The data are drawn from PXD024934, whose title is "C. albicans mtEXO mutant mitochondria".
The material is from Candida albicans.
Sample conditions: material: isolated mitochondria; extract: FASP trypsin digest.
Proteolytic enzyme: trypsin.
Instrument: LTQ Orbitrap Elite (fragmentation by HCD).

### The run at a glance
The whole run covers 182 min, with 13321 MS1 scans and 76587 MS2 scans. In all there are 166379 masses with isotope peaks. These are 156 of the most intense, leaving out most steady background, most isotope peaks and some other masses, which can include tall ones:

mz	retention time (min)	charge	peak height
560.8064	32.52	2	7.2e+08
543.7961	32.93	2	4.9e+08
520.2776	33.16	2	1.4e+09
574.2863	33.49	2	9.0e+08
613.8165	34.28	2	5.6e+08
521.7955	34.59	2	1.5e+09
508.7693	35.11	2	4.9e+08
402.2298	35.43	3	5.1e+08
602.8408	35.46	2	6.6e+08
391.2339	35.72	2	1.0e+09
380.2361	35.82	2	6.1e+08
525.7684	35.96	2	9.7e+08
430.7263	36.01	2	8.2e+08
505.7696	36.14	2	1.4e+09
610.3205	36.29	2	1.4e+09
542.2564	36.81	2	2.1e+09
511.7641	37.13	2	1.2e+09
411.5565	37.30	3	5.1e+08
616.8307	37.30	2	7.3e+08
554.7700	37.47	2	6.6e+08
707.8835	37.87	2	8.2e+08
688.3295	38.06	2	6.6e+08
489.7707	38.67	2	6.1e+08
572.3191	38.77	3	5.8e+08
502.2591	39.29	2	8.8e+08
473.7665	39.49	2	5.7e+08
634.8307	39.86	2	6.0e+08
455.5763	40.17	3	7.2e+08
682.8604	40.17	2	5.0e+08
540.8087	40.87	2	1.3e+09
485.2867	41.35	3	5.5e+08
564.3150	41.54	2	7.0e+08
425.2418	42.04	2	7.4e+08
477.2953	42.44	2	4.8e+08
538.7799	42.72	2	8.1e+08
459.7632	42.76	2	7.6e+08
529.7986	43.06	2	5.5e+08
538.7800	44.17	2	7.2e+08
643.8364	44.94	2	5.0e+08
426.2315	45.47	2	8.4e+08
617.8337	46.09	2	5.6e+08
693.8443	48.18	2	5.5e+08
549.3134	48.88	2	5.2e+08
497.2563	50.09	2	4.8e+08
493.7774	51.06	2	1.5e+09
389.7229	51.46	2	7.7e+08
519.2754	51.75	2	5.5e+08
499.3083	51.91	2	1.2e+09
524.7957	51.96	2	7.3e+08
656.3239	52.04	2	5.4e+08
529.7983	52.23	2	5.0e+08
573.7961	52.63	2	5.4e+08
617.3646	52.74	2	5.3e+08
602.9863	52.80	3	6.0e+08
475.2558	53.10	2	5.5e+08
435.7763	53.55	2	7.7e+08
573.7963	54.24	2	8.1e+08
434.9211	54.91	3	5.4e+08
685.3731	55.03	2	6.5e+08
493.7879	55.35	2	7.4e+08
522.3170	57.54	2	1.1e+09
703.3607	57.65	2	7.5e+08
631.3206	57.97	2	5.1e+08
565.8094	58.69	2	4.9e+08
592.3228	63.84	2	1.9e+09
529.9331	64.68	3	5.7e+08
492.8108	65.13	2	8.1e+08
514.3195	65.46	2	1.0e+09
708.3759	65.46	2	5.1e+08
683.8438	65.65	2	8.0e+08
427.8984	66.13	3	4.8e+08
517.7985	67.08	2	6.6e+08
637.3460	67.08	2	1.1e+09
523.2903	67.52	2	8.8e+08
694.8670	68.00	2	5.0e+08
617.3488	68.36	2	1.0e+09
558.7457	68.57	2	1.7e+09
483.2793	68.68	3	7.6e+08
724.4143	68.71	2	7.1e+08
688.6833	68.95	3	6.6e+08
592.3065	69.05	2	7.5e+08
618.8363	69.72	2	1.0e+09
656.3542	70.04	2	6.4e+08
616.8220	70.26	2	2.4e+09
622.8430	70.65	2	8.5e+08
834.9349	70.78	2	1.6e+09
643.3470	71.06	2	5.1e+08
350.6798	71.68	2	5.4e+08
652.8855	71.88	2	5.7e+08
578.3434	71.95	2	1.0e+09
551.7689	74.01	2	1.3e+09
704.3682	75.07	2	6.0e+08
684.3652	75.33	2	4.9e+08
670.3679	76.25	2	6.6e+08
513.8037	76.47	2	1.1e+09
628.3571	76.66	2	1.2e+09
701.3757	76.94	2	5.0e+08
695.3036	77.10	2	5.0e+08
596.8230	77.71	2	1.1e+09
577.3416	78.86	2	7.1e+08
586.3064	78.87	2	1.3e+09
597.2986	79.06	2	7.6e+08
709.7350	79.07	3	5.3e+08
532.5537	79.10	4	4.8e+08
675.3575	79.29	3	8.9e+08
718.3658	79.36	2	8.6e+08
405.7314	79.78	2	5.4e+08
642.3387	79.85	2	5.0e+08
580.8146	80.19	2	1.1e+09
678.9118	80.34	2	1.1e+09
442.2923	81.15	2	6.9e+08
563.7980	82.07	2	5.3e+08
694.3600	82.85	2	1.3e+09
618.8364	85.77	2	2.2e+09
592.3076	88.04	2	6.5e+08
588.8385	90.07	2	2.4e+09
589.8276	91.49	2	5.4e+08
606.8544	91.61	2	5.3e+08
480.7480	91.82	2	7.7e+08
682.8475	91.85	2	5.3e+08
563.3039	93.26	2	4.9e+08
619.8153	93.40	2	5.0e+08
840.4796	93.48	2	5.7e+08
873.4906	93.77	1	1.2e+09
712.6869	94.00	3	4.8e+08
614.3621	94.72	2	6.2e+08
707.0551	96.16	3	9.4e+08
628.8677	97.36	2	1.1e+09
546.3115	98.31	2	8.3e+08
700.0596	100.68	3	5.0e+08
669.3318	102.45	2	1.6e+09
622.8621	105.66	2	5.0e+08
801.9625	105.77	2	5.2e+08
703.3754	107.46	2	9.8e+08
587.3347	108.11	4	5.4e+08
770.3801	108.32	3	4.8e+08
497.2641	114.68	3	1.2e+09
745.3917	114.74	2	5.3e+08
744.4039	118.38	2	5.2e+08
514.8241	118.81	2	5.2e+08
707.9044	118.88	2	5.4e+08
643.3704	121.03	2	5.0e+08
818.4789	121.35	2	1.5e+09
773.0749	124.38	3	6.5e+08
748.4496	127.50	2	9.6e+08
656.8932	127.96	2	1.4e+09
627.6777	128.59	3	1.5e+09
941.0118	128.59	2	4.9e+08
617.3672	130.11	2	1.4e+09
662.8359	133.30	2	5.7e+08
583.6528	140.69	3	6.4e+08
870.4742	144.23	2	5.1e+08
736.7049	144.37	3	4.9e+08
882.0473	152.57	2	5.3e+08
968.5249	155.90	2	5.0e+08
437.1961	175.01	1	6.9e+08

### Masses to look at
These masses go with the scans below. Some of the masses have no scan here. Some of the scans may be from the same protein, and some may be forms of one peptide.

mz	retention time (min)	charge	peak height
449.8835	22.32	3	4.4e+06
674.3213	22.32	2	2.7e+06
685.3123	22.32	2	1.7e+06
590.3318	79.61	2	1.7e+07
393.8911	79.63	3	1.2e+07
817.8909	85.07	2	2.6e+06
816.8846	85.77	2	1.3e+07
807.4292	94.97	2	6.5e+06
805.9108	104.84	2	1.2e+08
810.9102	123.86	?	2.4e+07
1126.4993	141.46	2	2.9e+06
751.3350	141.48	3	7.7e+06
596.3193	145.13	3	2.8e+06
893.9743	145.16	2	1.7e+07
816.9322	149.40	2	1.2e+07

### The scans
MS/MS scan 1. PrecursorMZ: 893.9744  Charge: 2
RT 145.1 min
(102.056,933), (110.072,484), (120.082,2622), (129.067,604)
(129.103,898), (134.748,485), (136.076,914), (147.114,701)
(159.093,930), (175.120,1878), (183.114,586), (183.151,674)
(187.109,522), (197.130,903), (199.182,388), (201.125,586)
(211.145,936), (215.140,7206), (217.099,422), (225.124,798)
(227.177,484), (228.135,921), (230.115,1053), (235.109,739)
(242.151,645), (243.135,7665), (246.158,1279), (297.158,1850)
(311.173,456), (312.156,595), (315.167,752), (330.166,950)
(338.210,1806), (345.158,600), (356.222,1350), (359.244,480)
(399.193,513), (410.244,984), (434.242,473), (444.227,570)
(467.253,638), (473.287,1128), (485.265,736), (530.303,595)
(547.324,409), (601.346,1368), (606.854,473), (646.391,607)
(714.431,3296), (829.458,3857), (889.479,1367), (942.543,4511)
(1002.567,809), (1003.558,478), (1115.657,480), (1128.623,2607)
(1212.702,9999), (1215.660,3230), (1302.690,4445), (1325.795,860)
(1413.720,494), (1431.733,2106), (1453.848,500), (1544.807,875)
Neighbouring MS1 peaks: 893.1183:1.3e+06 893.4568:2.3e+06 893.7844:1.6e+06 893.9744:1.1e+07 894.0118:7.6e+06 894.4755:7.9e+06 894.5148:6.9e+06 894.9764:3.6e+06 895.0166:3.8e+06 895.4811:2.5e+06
Proposed peptide: EILESSWLDLQNIAR, very strong
Ions assigned:
- y1, 175.12
- y2, 246.16
- y3, 359.24
- y4, 473.29
- y5, 601.35
- y6, 714.43
- y7, 829.46
- y8, 942.54
- y9, 1128.62
- y10, 1215.66
- y11, 1302.69
- y12, 1431.73
- y13, 1544.81
- b2, 243.14
- b3, 356.22
- b4, 485.27
- y12-H2O, 1413.72
- b2-H2O, 225.12
- b3-H2O, 338.21
- b4-H2O, 467.25
- a1, 102.06
- a2, 215.14
- internal IL-CO, 199.18
- internal IL, 227.18
- internal NI, 228.14
- internal LQ, 242.15
- internal LES-H2O, 312.16
- internal LES, 330.17
- imm(W), 159.09
Likely interfering peptide: FSVGALPLINEATVISR (2+, m/z 894.01): b2 235.11, y6 646.39, y8 889.48, y9 1002.57, y10 1115.66, y11 1212.70, y12 1325.80, y14 1453.85

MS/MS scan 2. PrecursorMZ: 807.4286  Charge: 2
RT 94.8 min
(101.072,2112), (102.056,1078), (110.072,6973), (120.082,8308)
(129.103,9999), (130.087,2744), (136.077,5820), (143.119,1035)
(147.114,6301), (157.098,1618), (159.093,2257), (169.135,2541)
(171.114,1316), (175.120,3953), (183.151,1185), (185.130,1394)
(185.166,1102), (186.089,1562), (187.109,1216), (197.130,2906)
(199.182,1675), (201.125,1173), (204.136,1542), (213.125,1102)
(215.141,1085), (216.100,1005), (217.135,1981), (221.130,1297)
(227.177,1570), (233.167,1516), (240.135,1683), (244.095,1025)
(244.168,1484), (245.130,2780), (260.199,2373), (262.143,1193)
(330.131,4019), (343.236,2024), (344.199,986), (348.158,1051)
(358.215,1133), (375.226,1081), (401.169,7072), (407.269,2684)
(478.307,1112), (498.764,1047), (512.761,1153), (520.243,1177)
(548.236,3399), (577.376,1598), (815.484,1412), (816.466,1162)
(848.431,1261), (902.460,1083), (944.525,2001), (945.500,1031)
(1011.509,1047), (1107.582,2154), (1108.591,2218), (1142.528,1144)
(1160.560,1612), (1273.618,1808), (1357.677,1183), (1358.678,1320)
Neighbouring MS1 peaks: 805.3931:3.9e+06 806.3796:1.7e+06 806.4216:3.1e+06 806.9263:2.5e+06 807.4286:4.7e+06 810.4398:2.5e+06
Proposed peptide: GVVSYYESNNLLVR isolated at M+1, moderate
Ions assigned:
- y1, 175.12
- y7, 815.48
- y8, 944.53
- y9, 1107.58
- y11, 1357.68
- b2, 157.10
- a2, 129.10
- imm(E), 102.06
- imm(Y), 136.08
- y9 isotope, 1108.59
- y11 isotope, 1358.68

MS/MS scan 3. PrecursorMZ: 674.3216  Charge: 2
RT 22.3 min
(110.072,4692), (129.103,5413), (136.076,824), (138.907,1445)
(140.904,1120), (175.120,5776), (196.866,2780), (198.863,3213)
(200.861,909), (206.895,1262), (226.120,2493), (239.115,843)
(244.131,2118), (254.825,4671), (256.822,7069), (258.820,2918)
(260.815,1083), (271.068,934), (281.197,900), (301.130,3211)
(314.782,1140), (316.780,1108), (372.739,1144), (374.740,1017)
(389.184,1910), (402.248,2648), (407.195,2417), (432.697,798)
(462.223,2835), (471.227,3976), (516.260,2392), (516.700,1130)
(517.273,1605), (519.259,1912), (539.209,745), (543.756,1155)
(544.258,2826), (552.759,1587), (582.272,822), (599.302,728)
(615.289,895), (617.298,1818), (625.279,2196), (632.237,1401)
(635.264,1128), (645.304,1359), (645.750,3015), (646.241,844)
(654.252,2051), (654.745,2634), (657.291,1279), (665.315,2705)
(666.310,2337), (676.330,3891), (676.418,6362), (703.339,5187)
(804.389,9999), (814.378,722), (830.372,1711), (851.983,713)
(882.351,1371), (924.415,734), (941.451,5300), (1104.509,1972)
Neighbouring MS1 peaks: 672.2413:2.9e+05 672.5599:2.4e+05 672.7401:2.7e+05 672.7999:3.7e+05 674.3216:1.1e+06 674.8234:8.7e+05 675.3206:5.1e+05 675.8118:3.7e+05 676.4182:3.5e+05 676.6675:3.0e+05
Proposed peptide: DKYHTGEDNIR, very strong
Ions assigned:
- y1, 175.12
- y3, 402.25
- y4, 517.27
- y6, 703.34
- y7, 804.39
- y8, 941.45
- y8++, 471.23
- y9, 1104.51
- y9++, 552.76
- b2, 244.13
- b3, 407.20
- b4, 544.26
- b5, 645.30
- y8-NH3, 924.42
- y8-H2O++, 462.22
- y9-H2O++, 543.76
- b2-H2O, 226.12
- b3-H2O, 389.18
- a4, 516.26
- precursor-H2O++, 665.32
- internal HT, 239.12
- internal YH, 301.13
- imm(H), 110.07
- imm(Y), 136.08

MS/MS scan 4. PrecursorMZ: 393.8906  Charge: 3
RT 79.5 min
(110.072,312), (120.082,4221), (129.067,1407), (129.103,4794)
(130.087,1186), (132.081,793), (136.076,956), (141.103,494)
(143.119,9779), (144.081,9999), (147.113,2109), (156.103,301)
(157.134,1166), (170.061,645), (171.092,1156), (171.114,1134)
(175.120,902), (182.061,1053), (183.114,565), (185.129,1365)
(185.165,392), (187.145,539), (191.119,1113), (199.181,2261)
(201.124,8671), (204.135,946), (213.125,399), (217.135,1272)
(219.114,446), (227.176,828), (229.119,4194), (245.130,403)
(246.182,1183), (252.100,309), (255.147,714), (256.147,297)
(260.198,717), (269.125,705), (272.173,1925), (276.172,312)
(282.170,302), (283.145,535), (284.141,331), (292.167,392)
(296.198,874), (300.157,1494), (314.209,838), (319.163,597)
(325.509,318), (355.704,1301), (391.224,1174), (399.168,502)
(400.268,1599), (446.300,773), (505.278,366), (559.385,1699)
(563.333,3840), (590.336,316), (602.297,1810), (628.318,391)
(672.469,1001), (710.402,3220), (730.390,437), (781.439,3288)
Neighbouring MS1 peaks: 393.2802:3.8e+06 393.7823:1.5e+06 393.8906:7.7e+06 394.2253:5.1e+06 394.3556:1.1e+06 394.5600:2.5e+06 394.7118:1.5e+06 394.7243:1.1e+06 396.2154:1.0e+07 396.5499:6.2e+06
Proposed peptide: GLDLAFYKPR, very strong
Ions assigned:
- y1, 175.12
- y2, 272.17
- y3, 400.27
- y4, 563.33
- y4++, 282.17
- y5, 710.40
- y5++, 355.70
- y6, 781.44
- y6++, 391.22
- y8++, 505.28
- b2, 171.11
- y2-NH3, 255.15
- a2, 143.12
- precursor++, 590.34
- internal DLA, 300.16
- imm(F), 120.08
- imm(Y), 136.08

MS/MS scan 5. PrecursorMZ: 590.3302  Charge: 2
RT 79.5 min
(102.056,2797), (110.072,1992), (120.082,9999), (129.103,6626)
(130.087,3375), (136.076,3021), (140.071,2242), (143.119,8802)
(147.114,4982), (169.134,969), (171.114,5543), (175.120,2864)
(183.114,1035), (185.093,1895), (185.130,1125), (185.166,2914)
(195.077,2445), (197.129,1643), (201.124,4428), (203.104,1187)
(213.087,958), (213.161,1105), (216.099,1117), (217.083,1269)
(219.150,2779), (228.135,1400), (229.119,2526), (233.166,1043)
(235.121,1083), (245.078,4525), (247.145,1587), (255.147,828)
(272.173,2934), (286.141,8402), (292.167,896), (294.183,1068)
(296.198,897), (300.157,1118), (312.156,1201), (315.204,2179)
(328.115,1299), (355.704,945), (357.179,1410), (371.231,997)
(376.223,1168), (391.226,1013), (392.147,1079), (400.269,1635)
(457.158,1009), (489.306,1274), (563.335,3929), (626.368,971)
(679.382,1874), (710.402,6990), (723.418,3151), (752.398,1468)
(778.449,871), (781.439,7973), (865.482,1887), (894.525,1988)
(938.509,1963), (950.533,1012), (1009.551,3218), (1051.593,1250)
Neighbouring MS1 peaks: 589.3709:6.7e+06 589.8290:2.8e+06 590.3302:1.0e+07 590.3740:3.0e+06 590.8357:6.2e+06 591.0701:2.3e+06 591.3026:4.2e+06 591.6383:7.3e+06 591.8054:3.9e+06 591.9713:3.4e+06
The same neutral mass as scan 4, at another charge and at about the same time. Shared peaks include that scan's y1, y2, y3, y4, y5, y5++, y6 and y6++.
Proposed peptide: GLDLAFYKPR, very strong
Ions assigned:
- y1, 175.12
- y2, 272.17
- y3, 400.27
- y4, 563.34
- y5, 710.40
- y5++, 355.70
- y6, 781.44
- y6++, 391.23
- y7, 894.53
- y8, 1009.55
- b2, 171.11
- b3, 286.14
- y2-NH3, 255.15
- a2, 143.12
- internal LA, 185.13
- internal LD-CO, 201.12
- internal LD, 229.12
- internal YK, 292.17
- internal DLA, 300.16
- imm(F), 120.08
- imm(Y), 136.08
Likely interfering peptide: ETDEFVINTPHIGATK (3+, m/z 591.30): y1 147.11, y4 376.22, y5 489.31, y6 626.37, y7 723.42, y9 938.51, y10 1051.59

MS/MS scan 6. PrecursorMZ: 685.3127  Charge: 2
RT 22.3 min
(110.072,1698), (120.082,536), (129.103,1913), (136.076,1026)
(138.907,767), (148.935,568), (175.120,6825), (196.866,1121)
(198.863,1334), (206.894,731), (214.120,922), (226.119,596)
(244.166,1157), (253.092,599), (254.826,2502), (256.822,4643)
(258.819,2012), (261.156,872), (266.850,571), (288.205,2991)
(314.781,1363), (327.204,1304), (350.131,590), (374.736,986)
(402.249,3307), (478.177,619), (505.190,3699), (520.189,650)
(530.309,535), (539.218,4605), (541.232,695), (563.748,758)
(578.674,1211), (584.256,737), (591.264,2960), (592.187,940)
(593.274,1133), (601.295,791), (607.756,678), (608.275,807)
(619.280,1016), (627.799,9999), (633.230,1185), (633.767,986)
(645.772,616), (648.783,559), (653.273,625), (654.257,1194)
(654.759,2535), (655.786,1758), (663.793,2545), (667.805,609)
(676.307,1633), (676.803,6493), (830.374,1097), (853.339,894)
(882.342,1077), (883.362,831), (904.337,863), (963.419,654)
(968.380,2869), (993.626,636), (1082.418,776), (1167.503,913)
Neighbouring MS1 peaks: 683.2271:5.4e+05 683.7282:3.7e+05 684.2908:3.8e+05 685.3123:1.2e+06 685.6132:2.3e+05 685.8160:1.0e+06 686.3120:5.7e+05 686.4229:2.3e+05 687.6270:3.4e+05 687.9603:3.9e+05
Compared with scan 3, this peptide measures about 21.98 Da heavier. Shared peaks include scan 3's y1 and y3. Shifted by that mass, divided by the ion's charge: scan 3's y8 to 963.42, y9++ to 563.75.
Proposed peptide: DKYHTGEDNIR and a sodium ion in place of a proton (+21.982 Da), position not fixed by the fragments, strong
Ions assigned:
- y1, 175.12
- y2, 288.21
- y3, 402.25
- y8, 963.42
- y9++, 563.75
- y10++, 627.80
- b7, 853.34
- b8, 968.38
- b9, 1082.42
- y10-NH3++, 619.28
- b2-H2O, 226.12
- precursor-H2O++, 676.31
- precursor-NH3++, 676.80
- imm(H), 110.07
- imm(Y), 136.08

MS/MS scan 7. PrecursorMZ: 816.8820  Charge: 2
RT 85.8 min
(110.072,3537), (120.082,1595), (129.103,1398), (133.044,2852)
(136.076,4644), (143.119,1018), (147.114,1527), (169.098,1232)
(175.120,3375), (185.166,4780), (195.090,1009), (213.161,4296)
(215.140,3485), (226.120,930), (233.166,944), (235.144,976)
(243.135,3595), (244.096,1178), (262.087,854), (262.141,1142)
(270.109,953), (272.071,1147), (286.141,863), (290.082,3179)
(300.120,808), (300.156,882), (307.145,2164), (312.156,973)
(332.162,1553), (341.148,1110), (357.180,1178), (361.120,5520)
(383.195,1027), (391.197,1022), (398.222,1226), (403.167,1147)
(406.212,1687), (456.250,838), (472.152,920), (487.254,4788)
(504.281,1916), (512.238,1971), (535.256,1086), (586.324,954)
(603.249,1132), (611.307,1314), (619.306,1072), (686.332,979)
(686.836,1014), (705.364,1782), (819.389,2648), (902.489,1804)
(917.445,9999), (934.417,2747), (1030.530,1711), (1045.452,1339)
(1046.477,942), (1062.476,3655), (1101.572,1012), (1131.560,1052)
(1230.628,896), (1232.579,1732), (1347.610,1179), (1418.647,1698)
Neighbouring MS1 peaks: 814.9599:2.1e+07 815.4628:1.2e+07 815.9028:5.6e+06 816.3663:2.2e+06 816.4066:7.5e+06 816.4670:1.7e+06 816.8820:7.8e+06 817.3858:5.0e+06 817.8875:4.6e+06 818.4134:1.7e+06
Proposed peptide: LEC[Carbamidomethyl]EALPDGLEVC[Carbamidomethyl]K, strong
Ions assigned:
- y1, 147.11
- y2, 307.15
- y3, 406.21
- y4, 535.26
- y6, 705.36
- y8, 917.45
- y9, 1030.53
- y10, 1101.57
- b2, 243.14
- b3, 403.17
- b5, 603.25
- y1-H2O, 129.10
- a2, 215.14
- internal PDG, 270.11
- internal DGL, 286.14
- internal GLE, 300.16
- internal C[Carbamidomethyl]EA, 361.12
- internal LPDG, 383.20
- internal PDGLE, 512.24
- internal PDGLEV, 611.31
- imm(C(cam)), 133.04
Likely interfering peptide: VLADGIQDAEDLSER (2+, m/z 815.90): y1 175.12, b2 213.16, y3 391.20, b5 456.25, y4 504.28, y5 619.31, y7 819.39, y8 934.42, y9 1062.48, y11 1232.58, y12 1347.61, y13 1418.65

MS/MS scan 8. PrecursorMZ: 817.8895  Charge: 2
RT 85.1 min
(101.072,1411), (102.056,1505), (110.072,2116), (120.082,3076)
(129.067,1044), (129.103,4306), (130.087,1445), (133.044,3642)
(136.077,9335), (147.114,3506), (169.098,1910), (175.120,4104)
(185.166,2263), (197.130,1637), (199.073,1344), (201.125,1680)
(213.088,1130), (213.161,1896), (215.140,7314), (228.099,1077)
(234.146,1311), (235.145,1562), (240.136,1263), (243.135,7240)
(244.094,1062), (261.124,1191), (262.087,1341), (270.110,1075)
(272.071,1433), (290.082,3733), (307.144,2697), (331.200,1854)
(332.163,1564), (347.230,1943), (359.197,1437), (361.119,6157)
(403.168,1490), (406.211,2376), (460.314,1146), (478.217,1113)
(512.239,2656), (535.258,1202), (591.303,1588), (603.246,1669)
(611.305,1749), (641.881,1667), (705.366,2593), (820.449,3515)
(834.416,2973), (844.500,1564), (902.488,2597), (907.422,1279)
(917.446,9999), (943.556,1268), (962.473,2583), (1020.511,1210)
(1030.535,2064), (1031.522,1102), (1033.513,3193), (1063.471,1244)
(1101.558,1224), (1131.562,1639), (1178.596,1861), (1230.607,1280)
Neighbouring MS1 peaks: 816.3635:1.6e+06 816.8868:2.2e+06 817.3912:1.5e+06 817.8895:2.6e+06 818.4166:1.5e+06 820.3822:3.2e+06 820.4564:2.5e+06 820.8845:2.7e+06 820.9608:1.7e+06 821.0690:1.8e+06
Proposed peptide: LEC[Carbamidomethyl]EALPDGLEVC[Carbamidomethyl]K isolated at M+2, very strong
Ions assigned:
- y1, 147.11
- y2, 307.14
- y3, 406.21
- y4, 535.26
- y6, 705.37
- y8, 917.45
- y9, 1030.54
- y10, 1101.56
- y11, 1230.61
- b2, 243.14
- b3, 403.17
- b5, 603.25
- y1-H2O, 129.10
- y1-NH3, 130.09
- a2, 215.14
- internal PDG, 270.11
- internal C[Carbamidomethyl]EA, 361.12
- internal PDGLE, 512.24
- internal PDGLEV, 611.31
- imm(E), 102.06
- imm(C(cam)), 133.04

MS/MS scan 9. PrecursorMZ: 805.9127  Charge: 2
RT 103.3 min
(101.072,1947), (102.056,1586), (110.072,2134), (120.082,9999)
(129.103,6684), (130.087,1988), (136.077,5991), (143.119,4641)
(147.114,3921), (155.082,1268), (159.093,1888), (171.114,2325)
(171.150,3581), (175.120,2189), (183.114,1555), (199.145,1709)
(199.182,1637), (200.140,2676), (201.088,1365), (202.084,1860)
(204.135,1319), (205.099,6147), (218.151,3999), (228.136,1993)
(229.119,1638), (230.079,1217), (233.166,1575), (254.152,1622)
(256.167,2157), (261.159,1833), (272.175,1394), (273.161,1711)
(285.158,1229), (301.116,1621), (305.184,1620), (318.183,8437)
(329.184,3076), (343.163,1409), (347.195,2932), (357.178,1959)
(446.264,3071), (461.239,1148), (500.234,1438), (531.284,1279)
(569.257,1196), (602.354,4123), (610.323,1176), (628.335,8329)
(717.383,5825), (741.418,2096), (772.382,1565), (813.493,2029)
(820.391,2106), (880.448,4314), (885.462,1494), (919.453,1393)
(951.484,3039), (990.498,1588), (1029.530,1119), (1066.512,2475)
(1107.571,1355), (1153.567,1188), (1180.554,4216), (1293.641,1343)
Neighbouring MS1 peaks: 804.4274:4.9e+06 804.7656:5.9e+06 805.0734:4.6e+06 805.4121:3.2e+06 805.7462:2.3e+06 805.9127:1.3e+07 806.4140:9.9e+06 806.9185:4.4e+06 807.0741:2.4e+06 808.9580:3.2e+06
Proposed peptide: FGLLNDAYNGVVEAK isolated at M+1, moderate
Ions assigned:
- y1, 147.11
- y2, 218.15
- y3, 347.20
- y4, 446.26
- y6, 602.35
- b2, 205.10
- b3, 318.18
- y1-H2O, 129.10
- y1-NH3, 130.09
- y2-H2O, 200.14
- y3-H2O, 329.18
- internal GVV, 256.17
- internal NDA, 301.12
- internal LND, 343.16
- imm(E), 102.06
- imm(F), 120.08
- imm(Y), 136.08

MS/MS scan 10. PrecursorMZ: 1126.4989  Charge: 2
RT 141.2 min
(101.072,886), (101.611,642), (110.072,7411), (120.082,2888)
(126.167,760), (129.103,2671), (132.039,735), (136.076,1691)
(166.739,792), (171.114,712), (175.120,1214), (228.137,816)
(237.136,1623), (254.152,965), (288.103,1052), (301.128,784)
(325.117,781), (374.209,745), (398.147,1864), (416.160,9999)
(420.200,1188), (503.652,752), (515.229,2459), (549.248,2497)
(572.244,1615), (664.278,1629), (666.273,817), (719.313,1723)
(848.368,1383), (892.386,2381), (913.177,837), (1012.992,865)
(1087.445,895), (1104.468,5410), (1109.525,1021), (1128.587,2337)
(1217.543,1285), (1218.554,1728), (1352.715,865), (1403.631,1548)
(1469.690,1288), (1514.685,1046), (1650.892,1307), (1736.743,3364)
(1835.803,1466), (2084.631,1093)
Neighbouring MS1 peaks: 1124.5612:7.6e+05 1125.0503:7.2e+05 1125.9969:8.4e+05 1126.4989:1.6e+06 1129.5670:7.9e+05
Proposed peptide: DYHVGFEWLPDIDDEGGMR isolated at M+1, very strong
Ions assigned:
- y1, 175.12
- y4, 420.20
- y5, 549.25
- y6, 664.28
- y8, 892.39
- y10, 1104.47
- y11, 1217.54
- y12, 1403.63
- y15, 1736.74
- y16, 1835.80
- b3, 416.16
- b4, 515.23
- b5, 572.24
- b6, 719.31
- b7, 848.37
- y10-NH3, 1087.45
- y13-H2O, 1514.69
- b3-H2O, 398.15
- internal HV, 237.14
- internal YH, 301.13
- imm(H), 110.07
- imm(F), 120.08
- imm(Y), 136.08
- y11 isotope, 1218.55

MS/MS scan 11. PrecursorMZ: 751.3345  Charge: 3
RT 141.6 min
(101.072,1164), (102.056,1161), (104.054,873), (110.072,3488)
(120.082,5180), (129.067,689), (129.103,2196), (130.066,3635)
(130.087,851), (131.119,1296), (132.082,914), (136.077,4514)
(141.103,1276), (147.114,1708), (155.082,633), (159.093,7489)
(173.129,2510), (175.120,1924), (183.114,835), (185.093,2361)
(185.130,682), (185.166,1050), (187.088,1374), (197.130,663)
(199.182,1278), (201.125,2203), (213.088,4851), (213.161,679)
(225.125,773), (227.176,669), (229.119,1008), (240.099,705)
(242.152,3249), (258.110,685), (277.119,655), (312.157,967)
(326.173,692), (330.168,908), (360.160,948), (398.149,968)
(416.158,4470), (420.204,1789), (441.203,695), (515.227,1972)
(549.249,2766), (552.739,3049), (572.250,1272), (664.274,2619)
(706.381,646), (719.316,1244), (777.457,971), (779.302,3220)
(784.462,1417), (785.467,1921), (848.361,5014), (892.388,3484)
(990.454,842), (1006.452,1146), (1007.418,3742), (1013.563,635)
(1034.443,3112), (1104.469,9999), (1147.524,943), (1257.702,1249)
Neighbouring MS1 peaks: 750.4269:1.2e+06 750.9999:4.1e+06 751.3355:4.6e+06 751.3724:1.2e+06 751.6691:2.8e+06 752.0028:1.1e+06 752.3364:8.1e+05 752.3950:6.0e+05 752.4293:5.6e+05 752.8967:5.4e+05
Proposed peptide: DYHVGFEWLPDIDDEGGMR isolated at M+1, very strong
Ions assigned:
- y1, 175.12
- y4, 420.20
- y5, 549.25
- y6, 664.27
- y7, 779.30
- y8, 892.39
- y9, 1007.42
- y10, 1104.47
- y10++, 552.74
- b3, 416.16
- b4, 515.23
- b5, 572.25
- b6, 719.32
- b6++, 360.16
- b7, 848.36
- b8, 1034.44
- b9, 1147.52
- b3-H2O, 398.15
- a8, 1006.45
- internal PD-CO, 185.09
- internal DI-CO, 201.13
- internal PD, 213.09
- internal DI, 229.12
- internal FE, 277.12
- internal LPD, 326.17
- internal PDID, 441.20
- imm(E), 102.06
- imm(M), 104.05
- imm(H), 110.07
- imm(F), 120.08
- imm(Y), 136.08
- imm(W), 159.09

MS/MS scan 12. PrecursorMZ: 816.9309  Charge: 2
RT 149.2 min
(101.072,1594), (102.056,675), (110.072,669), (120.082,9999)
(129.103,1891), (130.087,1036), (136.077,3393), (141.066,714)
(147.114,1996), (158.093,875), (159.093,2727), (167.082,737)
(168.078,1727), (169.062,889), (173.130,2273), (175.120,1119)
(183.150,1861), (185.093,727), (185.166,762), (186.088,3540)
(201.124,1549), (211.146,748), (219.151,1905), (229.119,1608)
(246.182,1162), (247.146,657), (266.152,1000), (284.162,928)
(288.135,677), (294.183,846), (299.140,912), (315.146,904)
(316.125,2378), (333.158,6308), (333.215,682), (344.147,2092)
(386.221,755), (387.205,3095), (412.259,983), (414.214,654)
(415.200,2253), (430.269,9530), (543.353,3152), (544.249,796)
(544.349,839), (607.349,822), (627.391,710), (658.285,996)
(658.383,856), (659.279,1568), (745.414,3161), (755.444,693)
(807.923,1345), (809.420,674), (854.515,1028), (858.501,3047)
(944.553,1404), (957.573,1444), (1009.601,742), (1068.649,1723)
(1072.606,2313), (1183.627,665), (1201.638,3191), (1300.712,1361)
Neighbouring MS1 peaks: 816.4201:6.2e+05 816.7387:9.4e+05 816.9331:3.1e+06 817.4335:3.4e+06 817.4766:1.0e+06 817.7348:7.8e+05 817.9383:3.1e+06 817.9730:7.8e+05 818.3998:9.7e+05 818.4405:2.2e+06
Proposed peptide: QGFVEDVLSDLPSVK, very strong
Ions assigned:
- y1, 147.11
- y2, 246.18
- y3, 333.22
- y4, 430.27
- y5, 543.35
- y6, 658.38
- y7, 745.41
- y8, 858.50
- y9, 957.57
- y11, 1201.64
- y12, 1300.71
- b2, 186.09
- b3, 333.16
- y1-H2O, 129.10
- y1-NH3, 130.09
- y4-H2O, 412.26
- y11-H2O, 1183.63
- b2-H2O, 168.08
- b2-NH3, 169.06
- b3-H2O, 315.15
- b4-H2O, 414.21
- b4-NH3, 415.20
- b5-NH3, 544.25
- b6-H2O, 658.29
- a1, 101.07
- a2, 158.09
- precursor-H2O++, 807.92
- internal PS-H2O, 167.08
- internal LS-CO, 173.13
- internal LP-CO, 183.15
- internal PS, 185.09
- internal LS, 201.12
- internal LP, 211.15
- internal FV-CO, 219.15
- internal VE, 229.12
- internal FV, 247.15
- internal PSV-H2O, 266.15
- internal PSV, 284.16
- internal VED, 344.15
- imm(E), 102.06
- imm(F), 120.08

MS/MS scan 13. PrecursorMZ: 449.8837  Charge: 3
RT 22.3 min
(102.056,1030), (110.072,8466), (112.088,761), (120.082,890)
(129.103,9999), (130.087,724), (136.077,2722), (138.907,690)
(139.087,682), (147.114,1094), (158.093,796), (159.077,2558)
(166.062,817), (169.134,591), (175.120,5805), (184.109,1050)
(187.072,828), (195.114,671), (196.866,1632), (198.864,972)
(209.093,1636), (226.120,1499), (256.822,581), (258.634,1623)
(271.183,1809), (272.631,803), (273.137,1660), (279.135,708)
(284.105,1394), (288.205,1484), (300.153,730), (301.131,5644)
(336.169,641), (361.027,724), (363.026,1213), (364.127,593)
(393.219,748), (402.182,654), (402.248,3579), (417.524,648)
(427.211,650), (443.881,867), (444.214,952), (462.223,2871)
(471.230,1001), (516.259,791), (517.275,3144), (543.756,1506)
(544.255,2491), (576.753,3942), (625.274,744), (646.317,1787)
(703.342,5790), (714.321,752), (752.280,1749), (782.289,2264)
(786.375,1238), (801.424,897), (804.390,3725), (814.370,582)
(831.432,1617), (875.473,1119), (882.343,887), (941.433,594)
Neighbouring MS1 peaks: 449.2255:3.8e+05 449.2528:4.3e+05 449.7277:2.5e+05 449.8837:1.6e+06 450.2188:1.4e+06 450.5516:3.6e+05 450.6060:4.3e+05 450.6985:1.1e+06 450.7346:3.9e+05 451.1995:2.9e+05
Same neutral mass as scan 3, in a different charge state and at about the same time. Shared peaks include scan 3's b4, y1, y3, y4, y6, y7 and y8++.
Proposed peptide: DKYHTGEDNIR, very strong
Ions assigned:
- y1, 175.12
- y2, 288.21
- y3, 402.25
- y4, 517.28
- y5, 646.32
- y6, 703.34
- y7, 804.39
- y8++, 471.23
- b4, 544.26
- b4++, 272.63
- y1-NH3, 158.09
- y7-H2O, 786.38
- y8-H2O++, 462.22
- y9-H2O++, 543.76
- b2-H2O, 226.12
- a4, 516.26
- precursor-H2O+++, 443.88
- internal TG, 159.08
- internal GE, 187.07
- internal YH-CO, 273.14
- internal YH, 301.13
- internal YHT, 402.18
- imm(E), 102.06
- imm(H), 110.07
- imm(R-NH3), 112.09
- imm(Y), 136.08
- precursor-H2O+++ isotope, 444.21

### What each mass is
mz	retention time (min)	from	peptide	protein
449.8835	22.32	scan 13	DKYHTGEDNIR	CAALFM_C604650WA
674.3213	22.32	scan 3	DKYHTGEDNIR	CAALFM_C604650WA
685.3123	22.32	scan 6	DKYHTGEDNIR, carrying a sodium ion in place of a proton (+21.982 Da) at an undetermined site	CAALFM_C604650WA
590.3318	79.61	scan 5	GLDLAFYKPR	CAALFM_C604650WA
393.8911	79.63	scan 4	GLDLAFYKPR	CAALFM_C604650WA
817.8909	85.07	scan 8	LEC[Carbamidomethyl]EALPDGLEVC[Carbamidomethyl]K isolated at M+2	CAALFM_C604650WA
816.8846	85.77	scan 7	LEC[Carbamidomethyl]EALPDGLEVC[Carbamidomethyl]K	CAALFM_C604650WA
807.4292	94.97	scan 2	GVVSYYESNNLLVR isolated at M+1 (uncertain)	CAALFM_C604650WA, if the peptide is right
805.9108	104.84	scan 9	FGLLNDAYNGVVEAK isolated at M+1 (uncertain)	ATP5, if the peptide is right
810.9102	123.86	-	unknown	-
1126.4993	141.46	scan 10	DYHVGFEWLPDIDDEGGMR isolated at M+1	CAALFM_C604650WA
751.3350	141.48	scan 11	DYHVGFEWLPDIDDEGGMR isolated at M+1	CAALFM_C604650WA
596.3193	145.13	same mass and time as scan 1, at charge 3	EILESSWLDLQNIAR	CAALFM_C604650WA
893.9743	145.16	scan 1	EILESSWLDLQNIAR	CAALFM_C604650WA
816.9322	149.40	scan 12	QGFVEDVLSDLPSVK	CAALFM_C604650WA

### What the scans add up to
- Scans 1, 3, 4, 5, 6, 7, 8, 10, 11, 12 and 13: 6 peptides of Vacuolar membrane protease (CAALFM_C604650WA, Q59RF7). These scans cover residues 74-88, 286-306, 647-661, 667-680 and 776-794 of its 837 residues. Scan 2 may belong here too.